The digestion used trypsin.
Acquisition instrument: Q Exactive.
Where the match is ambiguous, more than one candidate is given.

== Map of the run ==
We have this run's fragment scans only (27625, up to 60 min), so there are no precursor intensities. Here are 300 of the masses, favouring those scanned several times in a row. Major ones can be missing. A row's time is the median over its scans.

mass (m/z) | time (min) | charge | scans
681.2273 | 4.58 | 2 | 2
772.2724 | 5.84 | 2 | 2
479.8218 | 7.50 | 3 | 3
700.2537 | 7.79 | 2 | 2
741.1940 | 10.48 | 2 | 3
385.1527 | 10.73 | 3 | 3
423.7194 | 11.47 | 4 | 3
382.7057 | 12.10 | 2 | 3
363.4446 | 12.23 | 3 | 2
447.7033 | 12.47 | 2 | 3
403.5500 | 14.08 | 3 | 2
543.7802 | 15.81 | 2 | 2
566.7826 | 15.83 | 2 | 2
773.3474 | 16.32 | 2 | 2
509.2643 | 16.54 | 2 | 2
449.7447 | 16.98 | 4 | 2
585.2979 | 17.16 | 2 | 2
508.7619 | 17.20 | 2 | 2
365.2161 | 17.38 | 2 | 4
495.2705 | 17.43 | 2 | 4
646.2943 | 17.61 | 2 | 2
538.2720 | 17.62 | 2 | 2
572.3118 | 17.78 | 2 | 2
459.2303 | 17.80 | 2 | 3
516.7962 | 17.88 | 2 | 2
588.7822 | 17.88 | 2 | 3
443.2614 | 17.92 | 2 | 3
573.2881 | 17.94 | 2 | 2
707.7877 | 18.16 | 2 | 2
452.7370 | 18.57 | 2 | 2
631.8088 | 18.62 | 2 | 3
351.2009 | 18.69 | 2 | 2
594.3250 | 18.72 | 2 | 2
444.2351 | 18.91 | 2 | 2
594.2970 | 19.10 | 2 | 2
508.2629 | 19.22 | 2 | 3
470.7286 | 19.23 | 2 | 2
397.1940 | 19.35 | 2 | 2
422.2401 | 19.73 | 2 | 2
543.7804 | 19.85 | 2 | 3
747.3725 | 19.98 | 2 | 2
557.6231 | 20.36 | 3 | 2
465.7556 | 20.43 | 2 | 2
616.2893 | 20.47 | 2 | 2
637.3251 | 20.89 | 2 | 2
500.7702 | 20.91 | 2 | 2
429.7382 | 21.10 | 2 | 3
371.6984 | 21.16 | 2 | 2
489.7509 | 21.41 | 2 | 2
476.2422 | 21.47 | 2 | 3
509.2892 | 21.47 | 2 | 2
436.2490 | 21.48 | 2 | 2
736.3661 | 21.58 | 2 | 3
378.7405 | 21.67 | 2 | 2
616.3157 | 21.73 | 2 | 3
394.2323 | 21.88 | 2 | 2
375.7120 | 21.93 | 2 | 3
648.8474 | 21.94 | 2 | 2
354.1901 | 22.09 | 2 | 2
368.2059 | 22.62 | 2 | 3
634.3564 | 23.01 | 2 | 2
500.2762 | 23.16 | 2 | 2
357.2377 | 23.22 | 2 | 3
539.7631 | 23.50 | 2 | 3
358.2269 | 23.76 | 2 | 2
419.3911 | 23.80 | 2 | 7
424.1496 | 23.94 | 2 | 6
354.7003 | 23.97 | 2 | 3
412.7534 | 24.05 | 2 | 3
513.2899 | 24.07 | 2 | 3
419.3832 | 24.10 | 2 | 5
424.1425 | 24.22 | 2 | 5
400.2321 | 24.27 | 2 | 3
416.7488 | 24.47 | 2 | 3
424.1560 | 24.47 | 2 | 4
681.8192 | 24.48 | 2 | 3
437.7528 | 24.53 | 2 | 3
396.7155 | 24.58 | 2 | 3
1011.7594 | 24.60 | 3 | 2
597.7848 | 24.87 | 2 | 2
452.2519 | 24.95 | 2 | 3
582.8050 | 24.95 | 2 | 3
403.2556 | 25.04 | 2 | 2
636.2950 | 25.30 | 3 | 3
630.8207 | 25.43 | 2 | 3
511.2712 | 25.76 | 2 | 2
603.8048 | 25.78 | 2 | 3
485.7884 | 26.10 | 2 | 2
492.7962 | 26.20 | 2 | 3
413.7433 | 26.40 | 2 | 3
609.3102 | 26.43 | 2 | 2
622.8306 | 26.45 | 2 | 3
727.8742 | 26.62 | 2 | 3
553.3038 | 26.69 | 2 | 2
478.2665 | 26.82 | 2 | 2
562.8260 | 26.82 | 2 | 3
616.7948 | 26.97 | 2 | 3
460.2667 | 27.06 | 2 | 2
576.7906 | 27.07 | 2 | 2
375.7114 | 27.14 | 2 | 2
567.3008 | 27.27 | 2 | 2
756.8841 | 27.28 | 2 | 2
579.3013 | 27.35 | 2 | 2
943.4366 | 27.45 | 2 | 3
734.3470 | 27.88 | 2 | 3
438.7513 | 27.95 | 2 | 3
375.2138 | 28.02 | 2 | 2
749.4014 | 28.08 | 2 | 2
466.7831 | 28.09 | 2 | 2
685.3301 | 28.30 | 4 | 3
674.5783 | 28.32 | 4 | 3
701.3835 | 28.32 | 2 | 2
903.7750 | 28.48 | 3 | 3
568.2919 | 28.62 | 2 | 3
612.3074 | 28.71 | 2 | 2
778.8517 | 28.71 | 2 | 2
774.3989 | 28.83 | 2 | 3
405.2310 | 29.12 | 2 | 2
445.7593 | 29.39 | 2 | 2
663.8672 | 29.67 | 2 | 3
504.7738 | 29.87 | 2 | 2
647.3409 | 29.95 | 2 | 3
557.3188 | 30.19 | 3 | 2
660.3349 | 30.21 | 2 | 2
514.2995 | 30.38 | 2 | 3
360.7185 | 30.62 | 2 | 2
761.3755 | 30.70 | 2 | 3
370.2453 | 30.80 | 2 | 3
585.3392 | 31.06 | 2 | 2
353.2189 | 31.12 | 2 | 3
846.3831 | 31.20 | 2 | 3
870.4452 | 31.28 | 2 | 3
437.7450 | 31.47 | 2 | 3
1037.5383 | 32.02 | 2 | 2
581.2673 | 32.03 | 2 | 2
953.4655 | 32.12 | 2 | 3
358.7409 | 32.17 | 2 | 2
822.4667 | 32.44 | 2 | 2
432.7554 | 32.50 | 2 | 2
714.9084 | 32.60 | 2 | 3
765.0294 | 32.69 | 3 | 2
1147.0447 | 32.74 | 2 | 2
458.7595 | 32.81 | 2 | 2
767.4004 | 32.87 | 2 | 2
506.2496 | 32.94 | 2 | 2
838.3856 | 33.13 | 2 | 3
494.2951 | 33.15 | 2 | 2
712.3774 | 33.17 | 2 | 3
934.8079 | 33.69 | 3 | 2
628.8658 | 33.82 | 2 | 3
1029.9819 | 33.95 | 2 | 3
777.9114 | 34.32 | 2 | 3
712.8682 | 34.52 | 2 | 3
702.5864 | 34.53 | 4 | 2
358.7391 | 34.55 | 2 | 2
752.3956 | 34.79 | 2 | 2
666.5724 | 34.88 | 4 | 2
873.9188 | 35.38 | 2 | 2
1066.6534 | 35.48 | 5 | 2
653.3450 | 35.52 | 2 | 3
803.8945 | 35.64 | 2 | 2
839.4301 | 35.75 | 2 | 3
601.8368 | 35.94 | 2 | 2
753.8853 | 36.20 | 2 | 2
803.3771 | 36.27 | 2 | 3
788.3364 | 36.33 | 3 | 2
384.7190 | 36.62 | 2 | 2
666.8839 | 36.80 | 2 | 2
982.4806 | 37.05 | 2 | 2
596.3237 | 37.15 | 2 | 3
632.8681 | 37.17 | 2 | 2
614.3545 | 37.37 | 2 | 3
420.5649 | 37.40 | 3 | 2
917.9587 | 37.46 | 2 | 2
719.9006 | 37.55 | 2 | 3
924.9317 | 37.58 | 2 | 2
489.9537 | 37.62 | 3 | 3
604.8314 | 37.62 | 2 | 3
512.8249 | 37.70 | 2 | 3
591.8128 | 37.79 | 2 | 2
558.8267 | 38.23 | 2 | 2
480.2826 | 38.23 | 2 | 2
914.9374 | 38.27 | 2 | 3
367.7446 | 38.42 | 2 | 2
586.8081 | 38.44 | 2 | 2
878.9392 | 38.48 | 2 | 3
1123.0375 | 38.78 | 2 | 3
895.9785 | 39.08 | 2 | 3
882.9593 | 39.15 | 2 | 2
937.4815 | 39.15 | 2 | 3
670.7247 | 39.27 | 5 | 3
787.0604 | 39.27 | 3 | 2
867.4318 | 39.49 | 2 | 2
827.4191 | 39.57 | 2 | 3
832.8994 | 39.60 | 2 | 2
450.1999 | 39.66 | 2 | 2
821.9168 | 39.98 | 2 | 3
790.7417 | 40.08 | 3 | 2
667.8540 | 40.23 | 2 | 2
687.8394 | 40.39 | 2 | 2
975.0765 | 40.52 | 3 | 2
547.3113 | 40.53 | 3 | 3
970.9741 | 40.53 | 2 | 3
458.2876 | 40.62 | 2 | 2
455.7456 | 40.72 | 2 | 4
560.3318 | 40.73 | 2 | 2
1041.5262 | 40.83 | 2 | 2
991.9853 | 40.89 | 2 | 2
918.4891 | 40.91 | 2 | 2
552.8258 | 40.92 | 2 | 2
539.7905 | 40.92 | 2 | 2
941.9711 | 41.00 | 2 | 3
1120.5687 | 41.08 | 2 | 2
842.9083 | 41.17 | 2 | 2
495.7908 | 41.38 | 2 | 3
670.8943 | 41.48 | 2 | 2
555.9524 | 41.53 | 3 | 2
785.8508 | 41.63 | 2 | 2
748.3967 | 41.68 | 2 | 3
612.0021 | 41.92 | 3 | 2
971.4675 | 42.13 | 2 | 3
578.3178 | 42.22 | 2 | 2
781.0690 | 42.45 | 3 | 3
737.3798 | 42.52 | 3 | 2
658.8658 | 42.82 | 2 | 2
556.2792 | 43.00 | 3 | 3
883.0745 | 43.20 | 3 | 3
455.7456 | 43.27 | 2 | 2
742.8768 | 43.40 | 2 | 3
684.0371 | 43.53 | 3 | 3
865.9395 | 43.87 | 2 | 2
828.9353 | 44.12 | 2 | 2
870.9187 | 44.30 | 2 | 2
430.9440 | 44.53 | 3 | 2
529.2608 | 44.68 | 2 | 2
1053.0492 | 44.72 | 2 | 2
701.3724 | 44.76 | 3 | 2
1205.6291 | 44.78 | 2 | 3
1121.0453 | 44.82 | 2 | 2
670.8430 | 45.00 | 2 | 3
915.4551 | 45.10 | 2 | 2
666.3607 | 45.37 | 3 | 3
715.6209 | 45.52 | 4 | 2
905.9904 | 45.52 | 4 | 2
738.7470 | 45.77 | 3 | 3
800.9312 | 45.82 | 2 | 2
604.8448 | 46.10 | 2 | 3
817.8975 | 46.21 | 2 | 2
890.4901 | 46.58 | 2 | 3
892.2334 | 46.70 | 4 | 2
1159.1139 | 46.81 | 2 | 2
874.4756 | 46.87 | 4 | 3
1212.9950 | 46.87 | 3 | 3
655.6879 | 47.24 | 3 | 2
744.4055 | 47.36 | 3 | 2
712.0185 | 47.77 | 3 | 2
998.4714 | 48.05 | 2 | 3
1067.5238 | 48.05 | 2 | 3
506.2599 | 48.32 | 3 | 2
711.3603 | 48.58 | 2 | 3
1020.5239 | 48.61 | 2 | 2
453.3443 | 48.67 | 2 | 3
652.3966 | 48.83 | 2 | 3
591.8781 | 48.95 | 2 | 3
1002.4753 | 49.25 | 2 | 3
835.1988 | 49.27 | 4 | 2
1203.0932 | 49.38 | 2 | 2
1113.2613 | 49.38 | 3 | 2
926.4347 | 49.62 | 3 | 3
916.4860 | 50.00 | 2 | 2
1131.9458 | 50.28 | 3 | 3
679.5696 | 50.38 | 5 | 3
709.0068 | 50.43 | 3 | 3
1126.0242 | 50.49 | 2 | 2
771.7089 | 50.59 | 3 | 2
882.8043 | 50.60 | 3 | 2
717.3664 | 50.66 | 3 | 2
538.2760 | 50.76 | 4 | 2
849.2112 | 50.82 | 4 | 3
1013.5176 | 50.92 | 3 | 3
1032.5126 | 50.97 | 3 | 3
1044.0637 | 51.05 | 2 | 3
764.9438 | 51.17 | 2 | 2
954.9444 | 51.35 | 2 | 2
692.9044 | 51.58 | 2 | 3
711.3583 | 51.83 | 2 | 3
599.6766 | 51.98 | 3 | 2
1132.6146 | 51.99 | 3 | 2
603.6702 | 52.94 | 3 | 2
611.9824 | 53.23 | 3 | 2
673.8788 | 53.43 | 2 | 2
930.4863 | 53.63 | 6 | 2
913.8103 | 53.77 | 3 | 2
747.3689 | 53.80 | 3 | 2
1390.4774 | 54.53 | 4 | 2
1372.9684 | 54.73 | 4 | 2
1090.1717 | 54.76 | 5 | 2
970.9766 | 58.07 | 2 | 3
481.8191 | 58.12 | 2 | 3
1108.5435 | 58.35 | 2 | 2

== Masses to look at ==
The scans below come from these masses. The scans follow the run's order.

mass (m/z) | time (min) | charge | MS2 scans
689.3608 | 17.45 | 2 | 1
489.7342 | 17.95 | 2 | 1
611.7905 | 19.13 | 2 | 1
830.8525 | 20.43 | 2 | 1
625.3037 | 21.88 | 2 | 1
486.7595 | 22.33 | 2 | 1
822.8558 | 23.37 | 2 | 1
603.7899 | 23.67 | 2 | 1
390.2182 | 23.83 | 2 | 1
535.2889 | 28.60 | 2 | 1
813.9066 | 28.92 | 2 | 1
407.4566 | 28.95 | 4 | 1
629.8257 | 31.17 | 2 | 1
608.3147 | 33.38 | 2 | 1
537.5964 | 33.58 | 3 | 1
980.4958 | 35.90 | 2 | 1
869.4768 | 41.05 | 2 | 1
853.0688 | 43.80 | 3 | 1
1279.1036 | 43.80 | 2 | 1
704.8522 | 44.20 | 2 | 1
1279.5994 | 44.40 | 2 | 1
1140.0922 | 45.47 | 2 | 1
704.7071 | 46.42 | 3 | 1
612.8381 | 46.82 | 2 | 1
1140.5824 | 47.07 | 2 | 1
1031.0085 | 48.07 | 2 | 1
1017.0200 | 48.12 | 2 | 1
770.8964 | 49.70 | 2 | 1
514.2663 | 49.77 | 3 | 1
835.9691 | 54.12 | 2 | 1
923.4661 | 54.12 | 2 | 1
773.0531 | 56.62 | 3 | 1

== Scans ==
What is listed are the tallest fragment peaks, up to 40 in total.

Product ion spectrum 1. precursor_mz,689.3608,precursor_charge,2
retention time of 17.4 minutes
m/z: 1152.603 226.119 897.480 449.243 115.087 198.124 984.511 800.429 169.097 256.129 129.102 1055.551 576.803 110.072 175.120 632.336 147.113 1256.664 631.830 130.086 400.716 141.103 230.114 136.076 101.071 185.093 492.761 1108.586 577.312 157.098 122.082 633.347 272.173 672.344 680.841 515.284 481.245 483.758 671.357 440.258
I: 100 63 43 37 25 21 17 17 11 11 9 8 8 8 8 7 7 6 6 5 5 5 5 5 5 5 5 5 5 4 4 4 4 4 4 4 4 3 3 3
Fragment annotation:
imm Q 101.07
int. PA-CO 141.10
int. SP-CO 157.10
int. PA 169.10
y1 175.12
int. SP 185.09
a2 198.12
b2 226.12
int. PAS 256.13
y2 272.17
y8++ 400.72
y9++ 449.24
b5 481.25
y10-H2O++ 483.76
y10++ 492.76
y12++ 576.80
y13-H2O++ 631.83
y6 632.34
parent-NH3++ 680.84
y8 800.43
y9 897.48
y10 984.51
y11 1055.55
y12 1152.60
Candidate: PQPASPPASTATPR
Confidence: 0.99

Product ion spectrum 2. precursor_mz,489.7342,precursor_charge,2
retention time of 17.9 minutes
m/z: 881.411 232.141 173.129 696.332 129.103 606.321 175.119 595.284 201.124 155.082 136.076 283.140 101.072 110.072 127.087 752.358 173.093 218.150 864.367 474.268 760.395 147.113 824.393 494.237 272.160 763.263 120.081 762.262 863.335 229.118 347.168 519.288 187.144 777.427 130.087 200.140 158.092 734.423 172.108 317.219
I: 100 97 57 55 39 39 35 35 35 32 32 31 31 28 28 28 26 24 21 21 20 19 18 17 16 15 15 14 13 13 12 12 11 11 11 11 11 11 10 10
Fragment annotation:
imm Q 101.07
imm F 120.08
a2 127.09
b2 155.08
y1-NH3 158.09
y1 175.12
y2 232.14
b3 283.14
y3 347.17
y4 494.24
y5 595.28
y6 696.33
y7 824.39
y8 881.41
Candidate: PGQTTFDGR
Confidence: 0.99

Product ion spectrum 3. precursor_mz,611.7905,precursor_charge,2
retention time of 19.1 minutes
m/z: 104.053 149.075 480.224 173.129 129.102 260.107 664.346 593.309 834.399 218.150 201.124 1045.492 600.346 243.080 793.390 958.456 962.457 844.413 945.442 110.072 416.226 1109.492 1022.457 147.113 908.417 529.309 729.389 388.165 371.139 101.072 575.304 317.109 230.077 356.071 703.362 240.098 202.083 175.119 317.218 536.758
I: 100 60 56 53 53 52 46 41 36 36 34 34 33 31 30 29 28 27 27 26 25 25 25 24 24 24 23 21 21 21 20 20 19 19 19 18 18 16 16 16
Fragment annotation:
imm M 104.05
a2 173.13
y1 175.12
b2 201.12
int. SND 317.11
y4-CH4SO 416.23
y4 480.22
y5-CH4SO 529.31
y5-H2O 575.30
y5 593.31
y6-CH4SO 600.35
y6 664.35
y7-CH4SO 729.39
y7 793.39
y8-CH4SO 844.41
y8 908.42
y9-CH4SO 958.46
y9 1022.46
y10-CH4SO 1045.49
y10 1109.49
Candidate: ISNDEAISM(ox)AR
Confidence: 0.99

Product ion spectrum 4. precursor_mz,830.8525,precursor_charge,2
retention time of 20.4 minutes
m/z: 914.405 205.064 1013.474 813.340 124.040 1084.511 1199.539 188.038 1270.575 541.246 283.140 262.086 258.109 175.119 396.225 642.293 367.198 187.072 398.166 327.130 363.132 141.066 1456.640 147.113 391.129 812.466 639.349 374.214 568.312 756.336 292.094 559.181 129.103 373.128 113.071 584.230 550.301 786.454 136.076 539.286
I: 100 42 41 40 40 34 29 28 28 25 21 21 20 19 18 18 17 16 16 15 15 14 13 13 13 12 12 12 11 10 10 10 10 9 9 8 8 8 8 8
Fragment annotation:
y1-H2O 129.10
imm Y 136.08
b2-CH4SO 141.07
y1 147.11
int. GE 187.07
b2 205.06
int. GEA 258.11
b3 262.09
b4-CH4SO 327.13
a4 363.13
y3 367.20
b4 391.13
b5-CH4SO 398.17
y4 541.25
b6-H2O 559.18
b7-CH4SO 584.23
y5 642.29
y6 756.34
y8 914.41
y9 1013.47
y10 1084.51
y11 1199.54
y12 1270.58
y14 1456.64
Candidate: GM(ox)GEADAVTGNTC(pam)GYK
Confidence: 0.99

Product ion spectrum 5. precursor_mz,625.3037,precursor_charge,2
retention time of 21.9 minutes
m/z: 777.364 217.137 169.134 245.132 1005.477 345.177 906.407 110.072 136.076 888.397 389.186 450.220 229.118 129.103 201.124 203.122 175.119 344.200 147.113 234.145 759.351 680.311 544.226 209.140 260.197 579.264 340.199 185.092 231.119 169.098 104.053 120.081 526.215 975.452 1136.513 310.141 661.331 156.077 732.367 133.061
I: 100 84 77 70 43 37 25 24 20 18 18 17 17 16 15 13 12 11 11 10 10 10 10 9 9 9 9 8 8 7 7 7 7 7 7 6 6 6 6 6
Fragment annotation:
imm M 104.05
y1-H2O 129.10
y1 147.11
int. VE-CO 201.12
int. MV-CO 203.12
a2 217.14
int. VE 229.12
int. MV 231.12
y2 234.15
b2 245.13
b3 344.20
y3-H2O 345.18
y7++ 389.19
y4 450.22
int. PTESE 544.23
y5 579.26
y6 680.31
y7-H2O 759.35
y7 777.36
y8-H2O 888.40
y8 906.41
y9 1005.48
y10 1136.51
Candidate: LMVEPTESESK
Confidence: 0.99

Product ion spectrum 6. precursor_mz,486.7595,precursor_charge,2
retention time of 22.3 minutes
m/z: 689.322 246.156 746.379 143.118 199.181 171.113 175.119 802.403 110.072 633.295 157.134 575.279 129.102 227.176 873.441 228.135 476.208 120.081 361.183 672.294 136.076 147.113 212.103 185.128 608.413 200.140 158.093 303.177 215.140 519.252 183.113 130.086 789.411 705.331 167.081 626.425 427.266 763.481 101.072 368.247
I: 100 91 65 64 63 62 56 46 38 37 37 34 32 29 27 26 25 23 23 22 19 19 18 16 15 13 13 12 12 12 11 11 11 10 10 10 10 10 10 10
Fragment annotation:
a2 143.12
int. AI-CO 157.13
y1-NH3 158.09
b2 171.11
y1 175.12
int. AI 185.13
int. IN-CO 200.14
int. IN 228.14
y2 246.16
y3 361.18
y4 476.21
y5 575.28
y6-NH3 672.29
y6 689.32
y7 802.40
y8 873.44
Candidate: VAINVDDAR
Confidence: 0.99

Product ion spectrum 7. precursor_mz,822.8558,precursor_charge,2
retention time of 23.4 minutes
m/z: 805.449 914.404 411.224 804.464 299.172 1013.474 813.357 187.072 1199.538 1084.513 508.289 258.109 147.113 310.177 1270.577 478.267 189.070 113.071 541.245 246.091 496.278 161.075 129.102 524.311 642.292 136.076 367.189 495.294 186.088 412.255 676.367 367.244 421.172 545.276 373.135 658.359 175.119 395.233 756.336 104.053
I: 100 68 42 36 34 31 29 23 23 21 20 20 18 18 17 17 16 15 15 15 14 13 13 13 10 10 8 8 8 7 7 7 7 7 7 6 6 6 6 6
Compared with scan 4, the neutral mass is about 15.99 Da lighter. Shared peaks include scan 4's y4, y5, y6, y8, y9, y10, y11 and y12. Shifted by that mass: scan 4's b2 to 189.07, b3 to 246.09.
Fragment annotation:
imm M 104.05
y1-H2O 129.10
imm Y 136.08
y1 147.11
a2 161.08
int. GE 187.07
b2 189.07
b3 246.09
int. GEA 258.11
y2 310.18
int. GEAD 373.14
y4 541.25
y5 642.29
y6 756.34
y7 813.36
y8 914.40
y9 1013.47
y10 1084.51
y11 1199.54
y12 1270.58
Candidate: GMGEADAVTGNTC(pam)GYK
Confidence: 0.99

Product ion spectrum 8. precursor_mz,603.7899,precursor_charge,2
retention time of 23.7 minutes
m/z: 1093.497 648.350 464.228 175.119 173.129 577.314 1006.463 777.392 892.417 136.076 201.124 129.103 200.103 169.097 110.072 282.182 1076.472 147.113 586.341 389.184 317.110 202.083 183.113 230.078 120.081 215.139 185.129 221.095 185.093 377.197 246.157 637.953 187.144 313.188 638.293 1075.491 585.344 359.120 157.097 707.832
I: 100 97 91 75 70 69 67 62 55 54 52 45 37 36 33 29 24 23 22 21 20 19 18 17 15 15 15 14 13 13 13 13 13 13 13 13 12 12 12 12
Relative to scan 3, the neutral mass is about 16.00 Da lighter. Recurring here: scan 3's b2 and y1. Moved by the same mass: scan 3's y4 to 464.23, y5 to 577.31, y6 to 648.35, y7 to 777.39, y8 to 892.42.
Fragment annotation:
a2 173.13
y1 175.12
b2-H2O 183.11
int. AI 185.13
b2 201.12
int. SN 202.08
int. ND 230.08
y2 246.16
int. SND 317.11
int. NDE 359.12
y3 377.20
y4 464.23
y5 577.31
y6 648.35
y7 777.39
y8 892.42
y9 1006.46
y10-H2O 1075.49
y10-NH3 1076.47
y10 1093.50
Candidate: ISNDEAISMAR
Confidence: 0.90

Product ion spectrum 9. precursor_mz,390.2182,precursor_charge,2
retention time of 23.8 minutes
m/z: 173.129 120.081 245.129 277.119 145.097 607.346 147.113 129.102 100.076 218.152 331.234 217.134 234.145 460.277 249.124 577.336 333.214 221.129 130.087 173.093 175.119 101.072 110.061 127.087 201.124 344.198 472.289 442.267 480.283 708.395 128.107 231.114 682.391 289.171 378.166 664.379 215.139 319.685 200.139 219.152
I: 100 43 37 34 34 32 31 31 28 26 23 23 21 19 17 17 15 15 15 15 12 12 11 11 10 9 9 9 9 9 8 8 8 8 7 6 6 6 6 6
Fragment annotation:
imm F 120.08
y1-H2O 129.10
y1-NH3 130.09
a2 145.10
y1 147.11
b2 173.09
y2-H2O 200.14
y2-NH3 201.12
y2 218.15
y3 331.23
int. TFE 378.17
y4-H2O 442.27
y4 460.28
y5 607.35
y6 708.40
Candidate: ATFELAK
Confidence: 0.99

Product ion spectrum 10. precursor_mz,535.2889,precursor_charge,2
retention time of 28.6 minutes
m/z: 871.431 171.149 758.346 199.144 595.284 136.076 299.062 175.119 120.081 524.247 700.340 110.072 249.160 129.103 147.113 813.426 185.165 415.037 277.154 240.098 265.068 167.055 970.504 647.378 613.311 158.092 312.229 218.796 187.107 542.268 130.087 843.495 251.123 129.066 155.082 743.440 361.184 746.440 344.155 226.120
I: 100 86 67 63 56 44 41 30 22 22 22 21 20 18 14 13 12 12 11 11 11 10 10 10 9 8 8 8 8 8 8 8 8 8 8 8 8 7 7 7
Fragment annotation:
imm Y 136.08
y1-NH3 158.09
a2 171.15
y1 175.12
b2 199.14
int. LY-CO 249.16
int. LY 277.15
b3 312.23
y3-NH3 344.16
y3 361.18
y4 524.25
y5 595.28
y6 758.35
y7 871.43
y8 970.50
Candidate: VVLYAYGER
Confidence: 0.99

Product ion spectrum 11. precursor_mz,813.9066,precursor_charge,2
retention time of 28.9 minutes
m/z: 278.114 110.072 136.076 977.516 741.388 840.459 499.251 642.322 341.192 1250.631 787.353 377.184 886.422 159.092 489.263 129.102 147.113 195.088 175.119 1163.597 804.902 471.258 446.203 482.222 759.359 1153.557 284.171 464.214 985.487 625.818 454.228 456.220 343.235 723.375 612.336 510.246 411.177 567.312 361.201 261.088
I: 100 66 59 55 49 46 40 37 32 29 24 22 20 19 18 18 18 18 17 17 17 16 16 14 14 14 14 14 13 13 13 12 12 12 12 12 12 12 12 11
Fragment annotation:
imm H 110.07
y1-H2O 129.10
imm Y 136.08
y1 147.11
imm W 159.09
int. GH 195.09
b2-NH3 261.09
b2 278.11
y2 284.17
y3 341.19
b3 377.18
int. SWH 411.18
b4-H2O 446.20
y4 456.22
b4 464.21
y9++ 489.26
int. VSWH 510.25
y11++ 625.82
y6 642.32
y7-H2O 723.38
y7 741.39
a6 759.36
b6 787.35
parent-H2O++ 804.90
y8 840.46
b7 886.42
y9 977.52
b8 985.49
y10 1163.60
y11 1250.63
Candidate: YNVSWHVVSVDGHK
Confidence: 0.99

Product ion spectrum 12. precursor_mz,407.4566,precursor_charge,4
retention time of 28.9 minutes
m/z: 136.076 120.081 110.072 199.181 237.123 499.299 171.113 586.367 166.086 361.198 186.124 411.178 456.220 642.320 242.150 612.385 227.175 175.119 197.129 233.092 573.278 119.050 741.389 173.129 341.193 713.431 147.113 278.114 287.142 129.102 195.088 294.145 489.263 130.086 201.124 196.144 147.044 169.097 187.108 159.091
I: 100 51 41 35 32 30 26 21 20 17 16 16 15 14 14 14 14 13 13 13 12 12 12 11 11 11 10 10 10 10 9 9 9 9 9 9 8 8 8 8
The same neutral mass as scan 11, at another charge and at about the same time. Recurring here: that scan's b2, y1, y3, y4, y6, y7 and y9++.
Fragment annotation:
imm H 110.07
y1-H2O 129.10
y1-NH3 130.09
imm Y 136.08
y1 147.11
imm W 159.09
b2 278.11
y3 341.19
int. SWH 411.18
y4 456.22
y9++ 489.26
y6 642.32
y7 741.39
Candidate: YNVSWHVVSVDGHK
Confidence: 0.99

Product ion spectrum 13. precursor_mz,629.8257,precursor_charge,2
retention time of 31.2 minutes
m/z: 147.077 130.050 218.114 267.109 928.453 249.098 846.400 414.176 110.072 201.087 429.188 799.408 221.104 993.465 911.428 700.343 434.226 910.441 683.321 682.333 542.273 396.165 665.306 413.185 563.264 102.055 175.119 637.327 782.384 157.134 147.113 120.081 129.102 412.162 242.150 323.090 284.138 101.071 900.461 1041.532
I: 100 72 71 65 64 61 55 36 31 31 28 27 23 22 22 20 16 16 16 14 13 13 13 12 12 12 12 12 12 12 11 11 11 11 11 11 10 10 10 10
Fragment annotation:
a1 101.07
imm E 102.06
imm H 110.07
y1-NH3 130.05
y1 147.08
y2-NH3 201.09
y2 218.11
b3-NH3 412.16
b3 429.19
b4 542.27
b6-H2O 682.33
b6-NH3 683.32
b6 700.34
b7-NH3 782.38
b7 799.41
a8 900.46
b8-H2O 910.44
b8-NH3 911.43
b8 928.45
b9 1041.53
Candidate: QYHLSAVEIAQ
Confidence: 0.99

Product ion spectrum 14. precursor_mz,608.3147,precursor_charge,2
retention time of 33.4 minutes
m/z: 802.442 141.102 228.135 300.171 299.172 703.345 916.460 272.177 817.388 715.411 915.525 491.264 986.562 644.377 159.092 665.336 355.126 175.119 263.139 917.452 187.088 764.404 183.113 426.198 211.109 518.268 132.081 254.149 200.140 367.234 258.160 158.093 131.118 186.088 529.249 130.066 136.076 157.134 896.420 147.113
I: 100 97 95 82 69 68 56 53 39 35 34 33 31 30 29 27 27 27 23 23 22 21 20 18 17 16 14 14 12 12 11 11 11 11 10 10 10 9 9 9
Fragment annotation:
y1 147.11
imm W 159.09
a2 272.18
b2 300.17
int. VNPD 426.20
y4 491.26
y6 703.35
y7 817.39
y8 916.46
Candidate: LWVNPDC(pam)GLK
Confidence: 0.99
Another precursor seems to contribute: LNALSAGAEIVR [z=2] - y1 175.12, b2 228.14, b3 299.17, y6 644.38, y7 715.41, y8 802.44, y9 915.53, y10 986.56

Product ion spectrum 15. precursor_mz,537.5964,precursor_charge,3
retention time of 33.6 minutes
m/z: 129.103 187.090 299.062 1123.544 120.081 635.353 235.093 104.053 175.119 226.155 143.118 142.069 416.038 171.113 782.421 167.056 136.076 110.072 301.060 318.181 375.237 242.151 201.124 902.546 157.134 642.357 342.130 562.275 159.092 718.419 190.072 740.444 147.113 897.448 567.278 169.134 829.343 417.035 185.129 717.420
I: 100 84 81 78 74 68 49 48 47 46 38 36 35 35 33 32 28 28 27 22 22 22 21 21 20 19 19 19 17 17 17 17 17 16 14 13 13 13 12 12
Fragment annotation:
imm M 104.05
imm F 120.08
imm Y 136.08
y1 175.12
int. TV 201.12
int. PK 226.16
a2 235.09
y5++ 318.18
b3-H2O 342.13
y3 375.24
y9++ 562.28
b5-H2O 567.28
y5 635.35
y6 782.42
y7 897.45
y9 1123.54
Candidate: MMPKPEDFPYTVR
Confidence: 0.99

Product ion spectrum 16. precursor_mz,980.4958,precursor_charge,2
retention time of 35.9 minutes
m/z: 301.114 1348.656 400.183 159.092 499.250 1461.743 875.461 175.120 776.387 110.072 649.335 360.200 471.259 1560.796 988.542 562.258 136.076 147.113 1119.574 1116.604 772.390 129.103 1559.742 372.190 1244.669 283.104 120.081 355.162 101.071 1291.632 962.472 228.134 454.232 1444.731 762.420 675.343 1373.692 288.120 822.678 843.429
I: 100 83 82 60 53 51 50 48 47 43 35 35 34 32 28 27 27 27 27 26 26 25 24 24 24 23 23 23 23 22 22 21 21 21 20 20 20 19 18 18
Fragment annotation:
imm Q 101.07
y1 175.12
b3 288.12
int. DGQ 301.11
y3 360.20
int. EQQI 499.25
y5 562.26
y6 675.34
y7 776.39
y8 875.46
y9 988.54
y10 1116.60
y11 1244.67
y12 1373.69
y13 1444.73
Candidate: AESIDAEQQIVTLSDGQR
Confidence: 0.90

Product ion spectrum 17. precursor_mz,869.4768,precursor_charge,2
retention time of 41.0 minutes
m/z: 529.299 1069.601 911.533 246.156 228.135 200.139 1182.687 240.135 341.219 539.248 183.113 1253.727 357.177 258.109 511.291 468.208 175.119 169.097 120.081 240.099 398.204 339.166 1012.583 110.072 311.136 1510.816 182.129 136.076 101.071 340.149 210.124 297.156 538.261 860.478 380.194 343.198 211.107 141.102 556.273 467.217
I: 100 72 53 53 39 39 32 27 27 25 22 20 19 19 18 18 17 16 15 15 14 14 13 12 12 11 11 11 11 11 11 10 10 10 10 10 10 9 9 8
Fragment annotation:
a1 101.07
y1 175.12
a2 200.14
b2-H2O 210.12
b2-NH3 211.11
b2 228.14
int. EQ-H2O 240.10
y2 246.16
int. EQ 258.11
b3-H2O 339.17
b3-NH3 340.15
int. VQI 341.22
int. ALGT 343.20
b3 357.18
b4-NH3 468.21
b5-H2O 538.26
b5-NH3 539.25
b5 556.27
parent-H2O++ 860.48
y8 911.53
y9 1012.58
y10 1069.60
y11 1182.69
y12 1253.73
y14 1510.82
Candidate: QVEQALGTPVQILDAR
Confidence: 0.99

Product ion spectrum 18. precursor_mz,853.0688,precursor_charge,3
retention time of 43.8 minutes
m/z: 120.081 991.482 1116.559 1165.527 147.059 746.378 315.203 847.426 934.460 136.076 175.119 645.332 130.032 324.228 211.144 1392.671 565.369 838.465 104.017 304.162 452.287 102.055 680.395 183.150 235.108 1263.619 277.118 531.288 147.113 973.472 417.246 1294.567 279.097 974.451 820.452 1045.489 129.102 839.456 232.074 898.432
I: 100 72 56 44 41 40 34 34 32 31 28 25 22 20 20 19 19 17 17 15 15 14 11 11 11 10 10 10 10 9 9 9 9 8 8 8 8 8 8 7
Fragment annotation:
imm E 102.06
imm F 120.08
imm Y 136.08
y1 175.12
a2 183.15
b2 211.14
int. C(pam)G 232.07
int. FE 277.12
int. YD 279.10
y2 304.16
b3 324.23
y3 417.25
int. PLLQ 452.29
y4 531.29
b5 565.37
y5 645.33
b6 680.40
y6 746.38
b8-H2O 820.45
b8 838.47
y7 847.43
y8 934.46
y9-H2O 973.47
y9-NH3 974.45
y9 991.48
b10 1116.56
y10 1165.53
b11 1263.62
y11 1294.57
b12 1392.67
Candidate: IPLLQN(deam)GTYDFEC(pam)GSTTNNLER
Confidence: 0.98

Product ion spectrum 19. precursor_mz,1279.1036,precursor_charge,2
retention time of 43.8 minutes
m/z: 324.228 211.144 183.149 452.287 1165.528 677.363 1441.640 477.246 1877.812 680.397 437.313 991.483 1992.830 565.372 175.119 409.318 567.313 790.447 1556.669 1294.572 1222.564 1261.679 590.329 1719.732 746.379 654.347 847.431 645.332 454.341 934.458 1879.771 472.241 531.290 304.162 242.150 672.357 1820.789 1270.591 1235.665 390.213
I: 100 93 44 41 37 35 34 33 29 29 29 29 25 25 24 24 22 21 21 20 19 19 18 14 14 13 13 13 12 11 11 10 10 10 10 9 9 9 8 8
Same neutral mass as scan 18, at another charge and at about the same time. Recurring here: scan 18's y4, y5, y6, y7, y8, y9, y10 and y11.
Fragment annotation:
y1 175.12
a2 183.15
b2 211.14
int. LQ 242.15
y2 304.16
b3 324.23
a4 409.32
b4 437.31
int. PLLQ 452.29
y4 531.29
b5 565.37
int. PLLQN(deam) 567.31
y5 645.33
b6 680.40
y6 746.38
y7 847.43
y8 934.46
y9 991.48
y10 1165.53
y21++ 1222.56
parent-NH3++ 1270.59
y11 1294.57
y12 1441.64
y13 1556.67
y14 1719.73
y15 1820.79
y16 1877.81
y17 1992.83
Candidate: IPLLQN(deam)GTYDFEC(pam)GSTTNNLER
Confidence: 0.99

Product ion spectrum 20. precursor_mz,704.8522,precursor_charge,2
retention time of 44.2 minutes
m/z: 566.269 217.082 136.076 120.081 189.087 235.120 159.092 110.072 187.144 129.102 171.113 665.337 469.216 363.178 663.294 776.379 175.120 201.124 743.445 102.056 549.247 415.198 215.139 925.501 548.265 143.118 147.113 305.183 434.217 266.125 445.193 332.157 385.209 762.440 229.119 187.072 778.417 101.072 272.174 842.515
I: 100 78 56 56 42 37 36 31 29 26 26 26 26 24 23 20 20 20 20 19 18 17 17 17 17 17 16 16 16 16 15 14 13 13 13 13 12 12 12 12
Fragment annotation:
imm Q 101.07
imm E 102.06
imm H 110.07
imm W 159.09
y2-NH3 187.07
a2 189.09
int. LD-CO 201.12
b2 217.08
int. LD 229.12
int. PH 235.12
int. HQ 266.13
y3 332.16
int. PHQ 363.18
int. LDW 415.20
int. PHQA 434.22
b4 445.19
y4 469.22
y5-NH3 549.25
y5 566.27
y6 665.34
y7 778.42
Candidate: SELDWLVPHQAN
Confidence: 0.99

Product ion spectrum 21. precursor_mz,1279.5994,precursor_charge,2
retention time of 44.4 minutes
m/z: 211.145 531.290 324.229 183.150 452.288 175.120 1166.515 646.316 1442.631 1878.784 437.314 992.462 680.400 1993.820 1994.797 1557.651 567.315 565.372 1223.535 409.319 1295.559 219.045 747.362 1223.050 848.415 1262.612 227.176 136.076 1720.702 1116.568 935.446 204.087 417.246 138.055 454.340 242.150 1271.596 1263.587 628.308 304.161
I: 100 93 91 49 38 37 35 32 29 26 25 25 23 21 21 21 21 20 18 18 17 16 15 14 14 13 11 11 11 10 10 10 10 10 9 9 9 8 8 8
Fragment annotation:
imm Y 136.08
y1 175.12
a2 183.15
b2 211.15
int. LL 227.18
int. LQ 242.15
y2 304.16
b3 324.23
a4 409.32
y3 417.25
b4 437.31
int. PLLQ 452.29
y4 531.29
b5 565.37
y5-H2O 628.31
y5 646.32
y6 747.36
y7 848.42
y8 935.45
y9 992.46
y10 1166.52
y11 1295.56
y12 1442.63
y13 1557.65
y14 1720.70
y16 1878.78
Candidate: IPLLQNGTYDFEC(pam)GSTTN(deam)NLER as its M+1 isotope
Confidence: 0.85

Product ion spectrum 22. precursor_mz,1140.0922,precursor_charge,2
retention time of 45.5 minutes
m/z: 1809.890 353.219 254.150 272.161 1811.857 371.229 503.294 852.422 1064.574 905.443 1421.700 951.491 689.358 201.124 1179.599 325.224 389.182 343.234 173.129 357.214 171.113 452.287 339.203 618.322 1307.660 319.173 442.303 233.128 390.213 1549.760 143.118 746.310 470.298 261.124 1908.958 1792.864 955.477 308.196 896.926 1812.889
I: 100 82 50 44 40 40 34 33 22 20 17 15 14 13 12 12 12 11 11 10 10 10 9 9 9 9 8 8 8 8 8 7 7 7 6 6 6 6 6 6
Fragment annotation:
a2 143.12
b2 171.11
int. TV-CO 173.13
int. TV 201.12
int. PY-CO 233.13
b3-H2O 254.15
int. PY 261.12
b3 272.16
y3 319.17
a4 343.23
b4-H2O 353.22
b4 371.23
int. PYQ 389.18
y4 390.21
a5 442.30
b5-H2O 452.29
b5 470.30
y5 503.29
y6 618.32
y7 689.36
int. PYQNQD 746.31
y8 852.42
y16-NH3++ 896.93
y16++ 905.44
y9 951.49
y10 1064.57
y11 1179.60
y12 1307.66
y13 1421.70
y14 1549.76
y16-NH3 1792.86
y16 1809.89
y17 1908.96
Candidate: GITVVPYQNQDLVYADLASGR
Confidence: 0.99

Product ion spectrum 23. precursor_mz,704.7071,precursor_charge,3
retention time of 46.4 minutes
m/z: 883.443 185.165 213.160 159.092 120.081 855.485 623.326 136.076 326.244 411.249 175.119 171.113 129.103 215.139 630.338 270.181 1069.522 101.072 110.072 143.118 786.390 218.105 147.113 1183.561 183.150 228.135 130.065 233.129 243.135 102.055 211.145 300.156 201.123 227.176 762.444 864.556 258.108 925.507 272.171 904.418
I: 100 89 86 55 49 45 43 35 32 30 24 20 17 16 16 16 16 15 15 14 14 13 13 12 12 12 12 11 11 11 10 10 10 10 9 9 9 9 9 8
Fragment annotation:
imm Q 101.07
imm H 110.07
imm F 120.08
imm Y 136.08
imm W 159.09
y1 175.12
a2 185.17
b2 213.16
int. LL 227.18
int. VQ 228.14
b3 326.24
y3 411.25
y5 623.33
y6 786.39
y7 883.44
y8 1069.52
y9 1183.56
Candidate: VLLVQGTAFNWPYPDHVR
Confidence: 0.99

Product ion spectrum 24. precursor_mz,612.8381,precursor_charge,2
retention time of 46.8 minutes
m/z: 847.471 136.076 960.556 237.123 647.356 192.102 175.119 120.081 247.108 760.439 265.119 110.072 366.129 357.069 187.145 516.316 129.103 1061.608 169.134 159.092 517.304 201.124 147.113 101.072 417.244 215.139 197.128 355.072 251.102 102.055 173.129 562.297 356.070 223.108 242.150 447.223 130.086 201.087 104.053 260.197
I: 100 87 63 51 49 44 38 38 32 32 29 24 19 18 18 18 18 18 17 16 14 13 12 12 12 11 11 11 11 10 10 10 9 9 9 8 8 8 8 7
Fragment annotation:
imm E 102.06
imm M 104.05
imm Y 136.08
int. IS-CO 173.13
y1 175.12
int. TI-CO 187.15
int. TI-H2O 197.13
int. IS 201.12
int. TI 215.14
a2 237.12
b2-H2O 247.11
b2 265.12
y3 417.24
b4-H2O 447.22
y4 516.32
y5 647.36
y6 760.44
y7 847.47
y8 960.56
y9 1061.61
Candidate: YTISLMVLER
Confidence: 0.65
Could also be: YTLSLMVLER (confidence 0.35)
These differ only by I and L, which have the same mass.

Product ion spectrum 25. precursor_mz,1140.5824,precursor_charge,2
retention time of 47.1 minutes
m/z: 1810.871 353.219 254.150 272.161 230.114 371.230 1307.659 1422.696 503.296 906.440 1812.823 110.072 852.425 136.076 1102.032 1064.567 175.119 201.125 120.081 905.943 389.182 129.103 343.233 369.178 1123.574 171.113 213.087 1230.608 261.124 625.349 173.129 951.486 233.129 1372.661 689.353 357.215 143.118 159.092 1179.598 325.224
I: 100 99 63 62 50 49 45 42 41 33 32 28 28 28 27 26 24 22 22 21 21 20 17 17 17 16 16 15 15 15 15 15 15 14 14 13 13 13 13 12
Against scan 22, the neutral mass is about 0.98 Da heavier. Recurring here: that scan's b4, y5, y7, y8, y9, y10, y11 and y12. Moved by the same mass, divided by the ion's charge: scan 22's y13 to 1422.70, y16 to 1810.87, y16++ to 905.94.
Fragment annotation:
imm Y 136.08
a2 143.12
b2 171.11
int. TV-CO 173.13
y1 175.12
int. TV 201.13
int. PY-CO 233.13
b3-H2O 254.15
int. PY 261.12
b3 272.16
a4 343.23
b4-H2O 353.22
b4 371.23
int. PYQ 389.18
y5 503.30
y7 689.35
y8 852.43
y16++ 905.94
y16++ M+1 906.44
y9 951.49
y10 1064.57
y11 1179.60
y12 1307.66
y13 1422.70
y16 1810.87
Candidate: GITVVPYQN(deam)QDLVYADLASGR
Confidence: 0.99

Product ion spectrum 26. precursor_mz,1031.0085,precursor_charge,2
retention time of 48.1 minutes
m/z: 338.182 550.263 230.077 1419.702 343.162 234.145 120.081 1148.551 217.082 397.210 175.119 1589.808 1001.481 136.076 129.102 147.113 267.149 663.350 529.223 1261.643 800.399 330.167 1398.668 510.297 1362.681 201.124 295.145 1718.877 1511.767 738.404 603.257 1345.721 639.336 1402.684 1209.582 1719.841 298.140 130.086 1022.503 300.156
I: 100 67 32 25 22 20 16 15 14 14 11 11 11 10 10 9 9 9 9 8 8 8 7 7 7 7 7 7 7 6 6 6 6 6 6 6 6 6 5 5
Fragment annotation:
imm F 120.08
imm Y 136.08
y1 175.12
b2 230.08
int. IEG 300.16
y2 338.18
b3 343.16
b5 529.22
y4 550.26
y5 663.35
y6 800.40
y8 1001.48
parent-NH3++ 1022.50
y9 1148.55
y10 1261.64
y11 1362.68
b13 1398.67
y12-NH3 1402.68
y12 1419.70
y14 1589.81
Candidate: NDIEGLGTLFSNHIPDYR
Confidence: 0.99

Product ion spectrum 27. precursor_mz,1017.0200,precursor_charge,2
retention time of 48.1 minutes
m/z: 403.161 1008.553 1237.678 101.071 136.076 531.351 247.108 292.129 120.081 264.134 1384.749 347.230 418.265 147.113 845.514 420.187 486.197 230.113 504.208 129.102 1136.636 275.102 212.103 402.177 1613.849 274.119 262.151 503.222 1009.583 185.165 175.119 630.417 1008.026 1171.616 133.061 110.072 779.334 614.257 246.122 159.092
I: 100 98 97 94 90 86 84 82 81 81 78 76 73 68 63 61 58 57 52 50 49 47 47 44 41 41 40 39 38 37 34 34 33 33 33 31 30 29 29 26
Fragment annotation:
a1 101.07
imm F 120.08
y1-H2O 129.10
imm Y 136.08
y1 147.11
int. QT-H2O 212.10
int. QT 230.11
a2 264.13
b2-H2O 274.12
b2-NH3 275.10
b2 292.13
y3 347.23
b3-H2O 402.18
b3-NH3 403.16
y4 418.27
b3 420.19
b4-H2O 503.22
b4-NH3 504.21
y5 531.35
y6 630.42
b6-NH3 779.33
y8 845.51
parent-H2O++ 1008.03
y10 1136.64
y11 1237.68
y12 1384.75
y14 1613.85
Candidate: QYQTQFTQYSQVLASLK
Confidence: 0.99

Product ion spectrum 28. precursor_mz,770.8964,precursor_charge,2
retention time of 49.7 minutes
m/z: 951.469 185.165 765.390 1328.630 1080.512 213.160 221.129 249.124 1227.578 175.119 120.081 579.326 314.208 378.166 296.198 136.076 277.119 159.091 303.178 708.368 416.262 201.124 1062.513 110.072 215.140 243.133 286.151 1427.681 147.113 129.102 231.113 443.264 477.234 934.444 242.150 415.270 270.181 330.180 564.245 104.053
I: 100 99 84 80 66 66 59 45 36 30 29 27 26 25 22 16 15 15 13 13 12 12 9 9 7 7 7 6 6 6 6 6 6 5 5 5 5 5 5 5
Fragment annotation:
imm F 120.08
imm Y 136.08
imm W 159.09
y1 175.12
a2 185.17
int. VT 201.12
b2 213.16
int. TF-CO 221.13
int. TF-H2O 231.11
int. LQ 242.15
int. TF 249.12
int. FE 277.12
y2-NH3 286.15
b3-H2O 296.20
y2 303.18
b3 314.21
int. TFE 378.17
y3 416.26
b4-H2O 443.26
int. VTFE 477.23
int. TFEW 564.25
y4 579.33
y5 708.37
y6 765.39
y7-NH3 934.44
y7 951.47
y8 1080.51
y9 1227.58
y10 1328.63
Candidate: IVTFEWGEYLQR
Confidence: 0.99

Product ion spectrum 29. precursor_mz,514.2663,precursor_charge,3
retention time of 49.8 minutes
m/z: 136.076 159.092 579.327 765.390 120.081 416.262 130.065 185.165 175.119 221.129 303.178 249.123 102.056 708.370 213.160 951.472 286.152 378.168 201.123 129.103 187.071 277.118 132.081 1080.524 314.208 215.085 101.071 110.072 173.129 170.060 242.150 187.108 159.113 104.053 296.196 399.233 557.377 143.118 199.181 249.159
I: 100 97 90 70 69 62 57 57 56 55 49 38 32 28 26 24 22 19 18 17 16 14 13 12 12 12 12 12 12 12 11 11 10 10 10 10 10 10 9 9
The same neutral mass as scan 28, in a different charge state and at about the same time. The peaks in common include scan 28's b3, y1, y2, y3, y4, y5, y6 and y7.
Fragment annotation:
imm Q 101.07
imm E 102.06
imm F 120.08
imm Y 136.08
imm W 159.09
int. VT-CO 173.13
y1 175.12
a2 185.17
int. GE 187.07
int. VT 201.12
b2 213.16
int. TF-CO 221.13
int. LQ 242.15
int. TF 249.12
int. FE 277.12
y2-NH3 286.15
b3-H2O 296.20
y2 303.18
b3 314.21
int. TFE 378.17
y3-NH3 399.23
y3 416.26
y4 579.33
y5 708.37
y6 765.39
y7 951.47
Candidate: IVTFEWGEYLQR
Confidence: 0.99

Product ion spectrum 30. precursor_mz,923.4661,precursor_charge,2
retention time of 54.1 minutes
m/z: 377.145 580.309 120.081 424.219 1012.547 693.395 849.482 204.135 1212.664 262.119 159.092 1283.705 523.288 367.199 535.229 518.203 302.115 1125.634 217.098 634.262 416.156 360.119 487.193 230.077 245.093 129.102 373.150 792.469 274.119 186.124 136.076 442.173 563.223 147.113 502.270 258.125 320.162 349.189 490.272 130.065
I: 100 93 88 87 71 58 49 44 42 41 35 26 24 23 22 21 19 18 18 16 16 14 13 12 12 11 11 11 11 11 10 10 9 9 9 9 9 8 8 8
Fragment annotation:
imm F 120.08
y1-H2O 129.10
imm Y 136.08
y1 147.11
imm W 159.09
y2-H2O 186.12
y2 204.14
int. ND 230.08
b2-NH3 245.09
int. WA 258.13
b2 262.12
int. DW-CO 274.12
int. DW 302.12
int. YGV 320.16
y3-H2O 349.19
b3-NH3 360.12
y3 367.20
int. DWA 373.15
b3 377.15
int. NDW 416.16
y4 424.22
int. NDWA 487.19
y5 523.29
a4 535.23
b4 563.22
y6 580.31
b5 634.26
y7 693.40
y8 792.47
y9 849.48
y10 1012.55
y11 1125.63
y12 1212.66
y13 1283.71
Candidate: FNDWASIYGVIGVGYGK
Confidence: 0.99

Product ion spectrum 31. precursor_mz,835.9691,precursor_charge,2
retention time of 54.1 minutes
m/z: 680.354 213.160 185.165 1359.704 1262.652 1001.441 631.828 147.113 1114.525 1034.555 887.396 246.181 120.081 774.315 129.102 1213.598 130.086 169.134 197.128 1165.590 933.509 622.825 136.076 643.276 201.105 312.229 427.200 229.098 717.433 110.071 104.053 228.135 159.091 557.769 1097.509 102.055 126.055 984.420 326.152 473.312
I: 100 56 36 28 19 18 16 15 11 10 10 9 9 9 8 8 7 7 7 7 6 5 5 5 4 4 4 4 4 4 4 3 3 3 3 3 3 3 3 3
Fragment annotation:
imm E 102.06
imm M 104.05
y1-H2O 129.10
y1-NH3 130.09
y1 147.11
int. VP-CO 169.13
a2 185.17
int. VP 197.13
int. PM-CO 201.11
b2 213.16
int. LN 228.14
int. PM 229.10
y2 246.18
b3 312.23
int. PPM 326.15
int. PPMT 427.20
y4 473.31
y11-H2O++ 622.83
y11++ 631.83
int. PPMTSE 643.28
y12++ 680.35
y6 717.43
y8 933.51
y9 1034.56
y10 1165.59
y11 1262.65
y12 1359.70
Candidate: VIVPPMTSEMLNLVK
Confidence: 0.99

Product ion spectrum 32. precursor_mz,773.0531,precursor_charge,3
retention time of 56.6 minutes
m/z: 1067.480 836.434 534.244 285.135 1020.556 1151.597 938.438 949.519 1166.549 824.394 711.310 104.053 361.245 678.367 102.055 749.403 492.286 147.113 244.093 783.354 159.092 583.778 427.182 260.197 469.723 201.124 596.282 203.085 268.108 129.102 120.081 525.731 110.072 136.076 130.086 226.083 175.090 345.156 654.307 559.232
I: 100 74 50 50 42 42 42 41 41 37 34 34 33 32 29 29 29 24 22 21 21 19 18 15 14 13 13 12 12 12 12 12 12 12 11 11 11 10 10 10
Fragment annotation:
imm E 102.06
imm M 104.05
imm H 110.07
imm F 120.08
y1-H2O 129.10
y1-NH3 130.09
y1 147.11
imm W 159.09
int. MA-CO 175.09
int. LS 201.12
int. MA 203.09
int. NE-H2O 226.08
int. NE 244.09
y2 260.20
b2 285.14
int. SAW 345.16
y3 361.25
int. PDVD 427.18
b8++ 469.72
y4 492.29
b9-NH3++ 525.73
b9++ 534.24
b10++ 583.78
b5 596.28
int. PDVDLN 654.31
y5 678.37
b6 711.31
y6 749.40
b7 824.39
y7 836.43
b8 938.44
y8 949.52
y9 1020.56
b9 1067.48
y10 1151.60
b10 1166.55
Candidate: FHPDVDLNEVMALSAWMTIK
Confidence: 0.99

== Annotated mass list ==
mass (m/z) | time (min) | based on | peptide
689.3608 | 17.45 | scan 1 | PQPASPPASTATPR
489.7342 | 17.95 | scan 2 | PGQTTFDGR
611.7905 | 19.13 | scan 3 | ISNDEAISM(ox)AR
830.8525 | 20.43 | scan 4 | GM(ox)GEADAVTGNTC(pam)GYK
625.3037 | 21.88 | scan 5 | LMVEPTESESK
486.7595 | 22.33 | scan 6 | VAINVDDAR
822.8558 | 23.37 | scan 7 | GMGEADAVTGNTC(pam)GYK
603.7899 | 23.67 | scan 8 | ISNDEAISMAR
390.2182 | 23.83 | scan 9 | ATFELAK
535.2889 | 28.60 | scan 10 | VVLYAYGER
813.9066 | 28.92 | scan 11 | YNVSWHVVSVDGHK
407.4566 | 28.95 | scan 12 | YNVSWHVVSVDGHK
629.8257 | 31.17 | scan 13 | QYHLSAVEIAQ
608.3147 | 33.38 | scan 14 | LWVNPDC(pam)GLK
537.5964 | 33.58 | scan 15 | MMPKPEDFPYTVR
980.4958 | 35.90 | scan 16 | AESIDAEQQIVTLSDGQR
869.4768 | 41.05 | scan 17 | QVEQALGTPVQILDAR
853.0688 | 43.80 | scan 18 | IPLLQN(deam)GTYDFEC(pam)GSTTNNLER
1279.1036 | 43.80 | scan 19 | IPLLQN(deam)GTYDFEC(pam)GSTTNNLER
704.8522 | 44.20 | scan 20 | SELDWLVPHQAN
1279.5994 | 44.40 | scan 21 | IPLLQNGTYDFEC(pam)GSTTN(deam)NLER as its M+1 isotope
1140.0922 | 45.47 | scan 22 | GITVVPYQNQDLVYADLASGR
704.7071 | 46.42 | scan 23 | VLLVQGTAFNWPYPDHVR
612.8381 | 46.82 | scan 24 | YTISLMVLER (I or L uncertain)
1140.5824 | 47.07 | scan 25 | GITVVPYQN(deam)QDLVYADLASGR
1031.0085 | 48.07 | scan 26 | NDIEGLGTLFSNHIPDYR
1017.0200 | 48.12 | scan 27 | QYQTQFTQYSQVLASLK
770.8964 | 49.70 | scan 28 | IVTFEWGEYLQR
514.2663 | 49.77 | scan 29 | IVTFEWGEYLQR
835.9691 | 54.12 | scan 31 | VIVPPMTSEMLNLVK
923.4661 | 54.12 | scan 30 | FNDWASIYGVIGVGYGK
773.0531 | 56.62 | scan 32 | FHPDVDLNEVMALSAWMTIK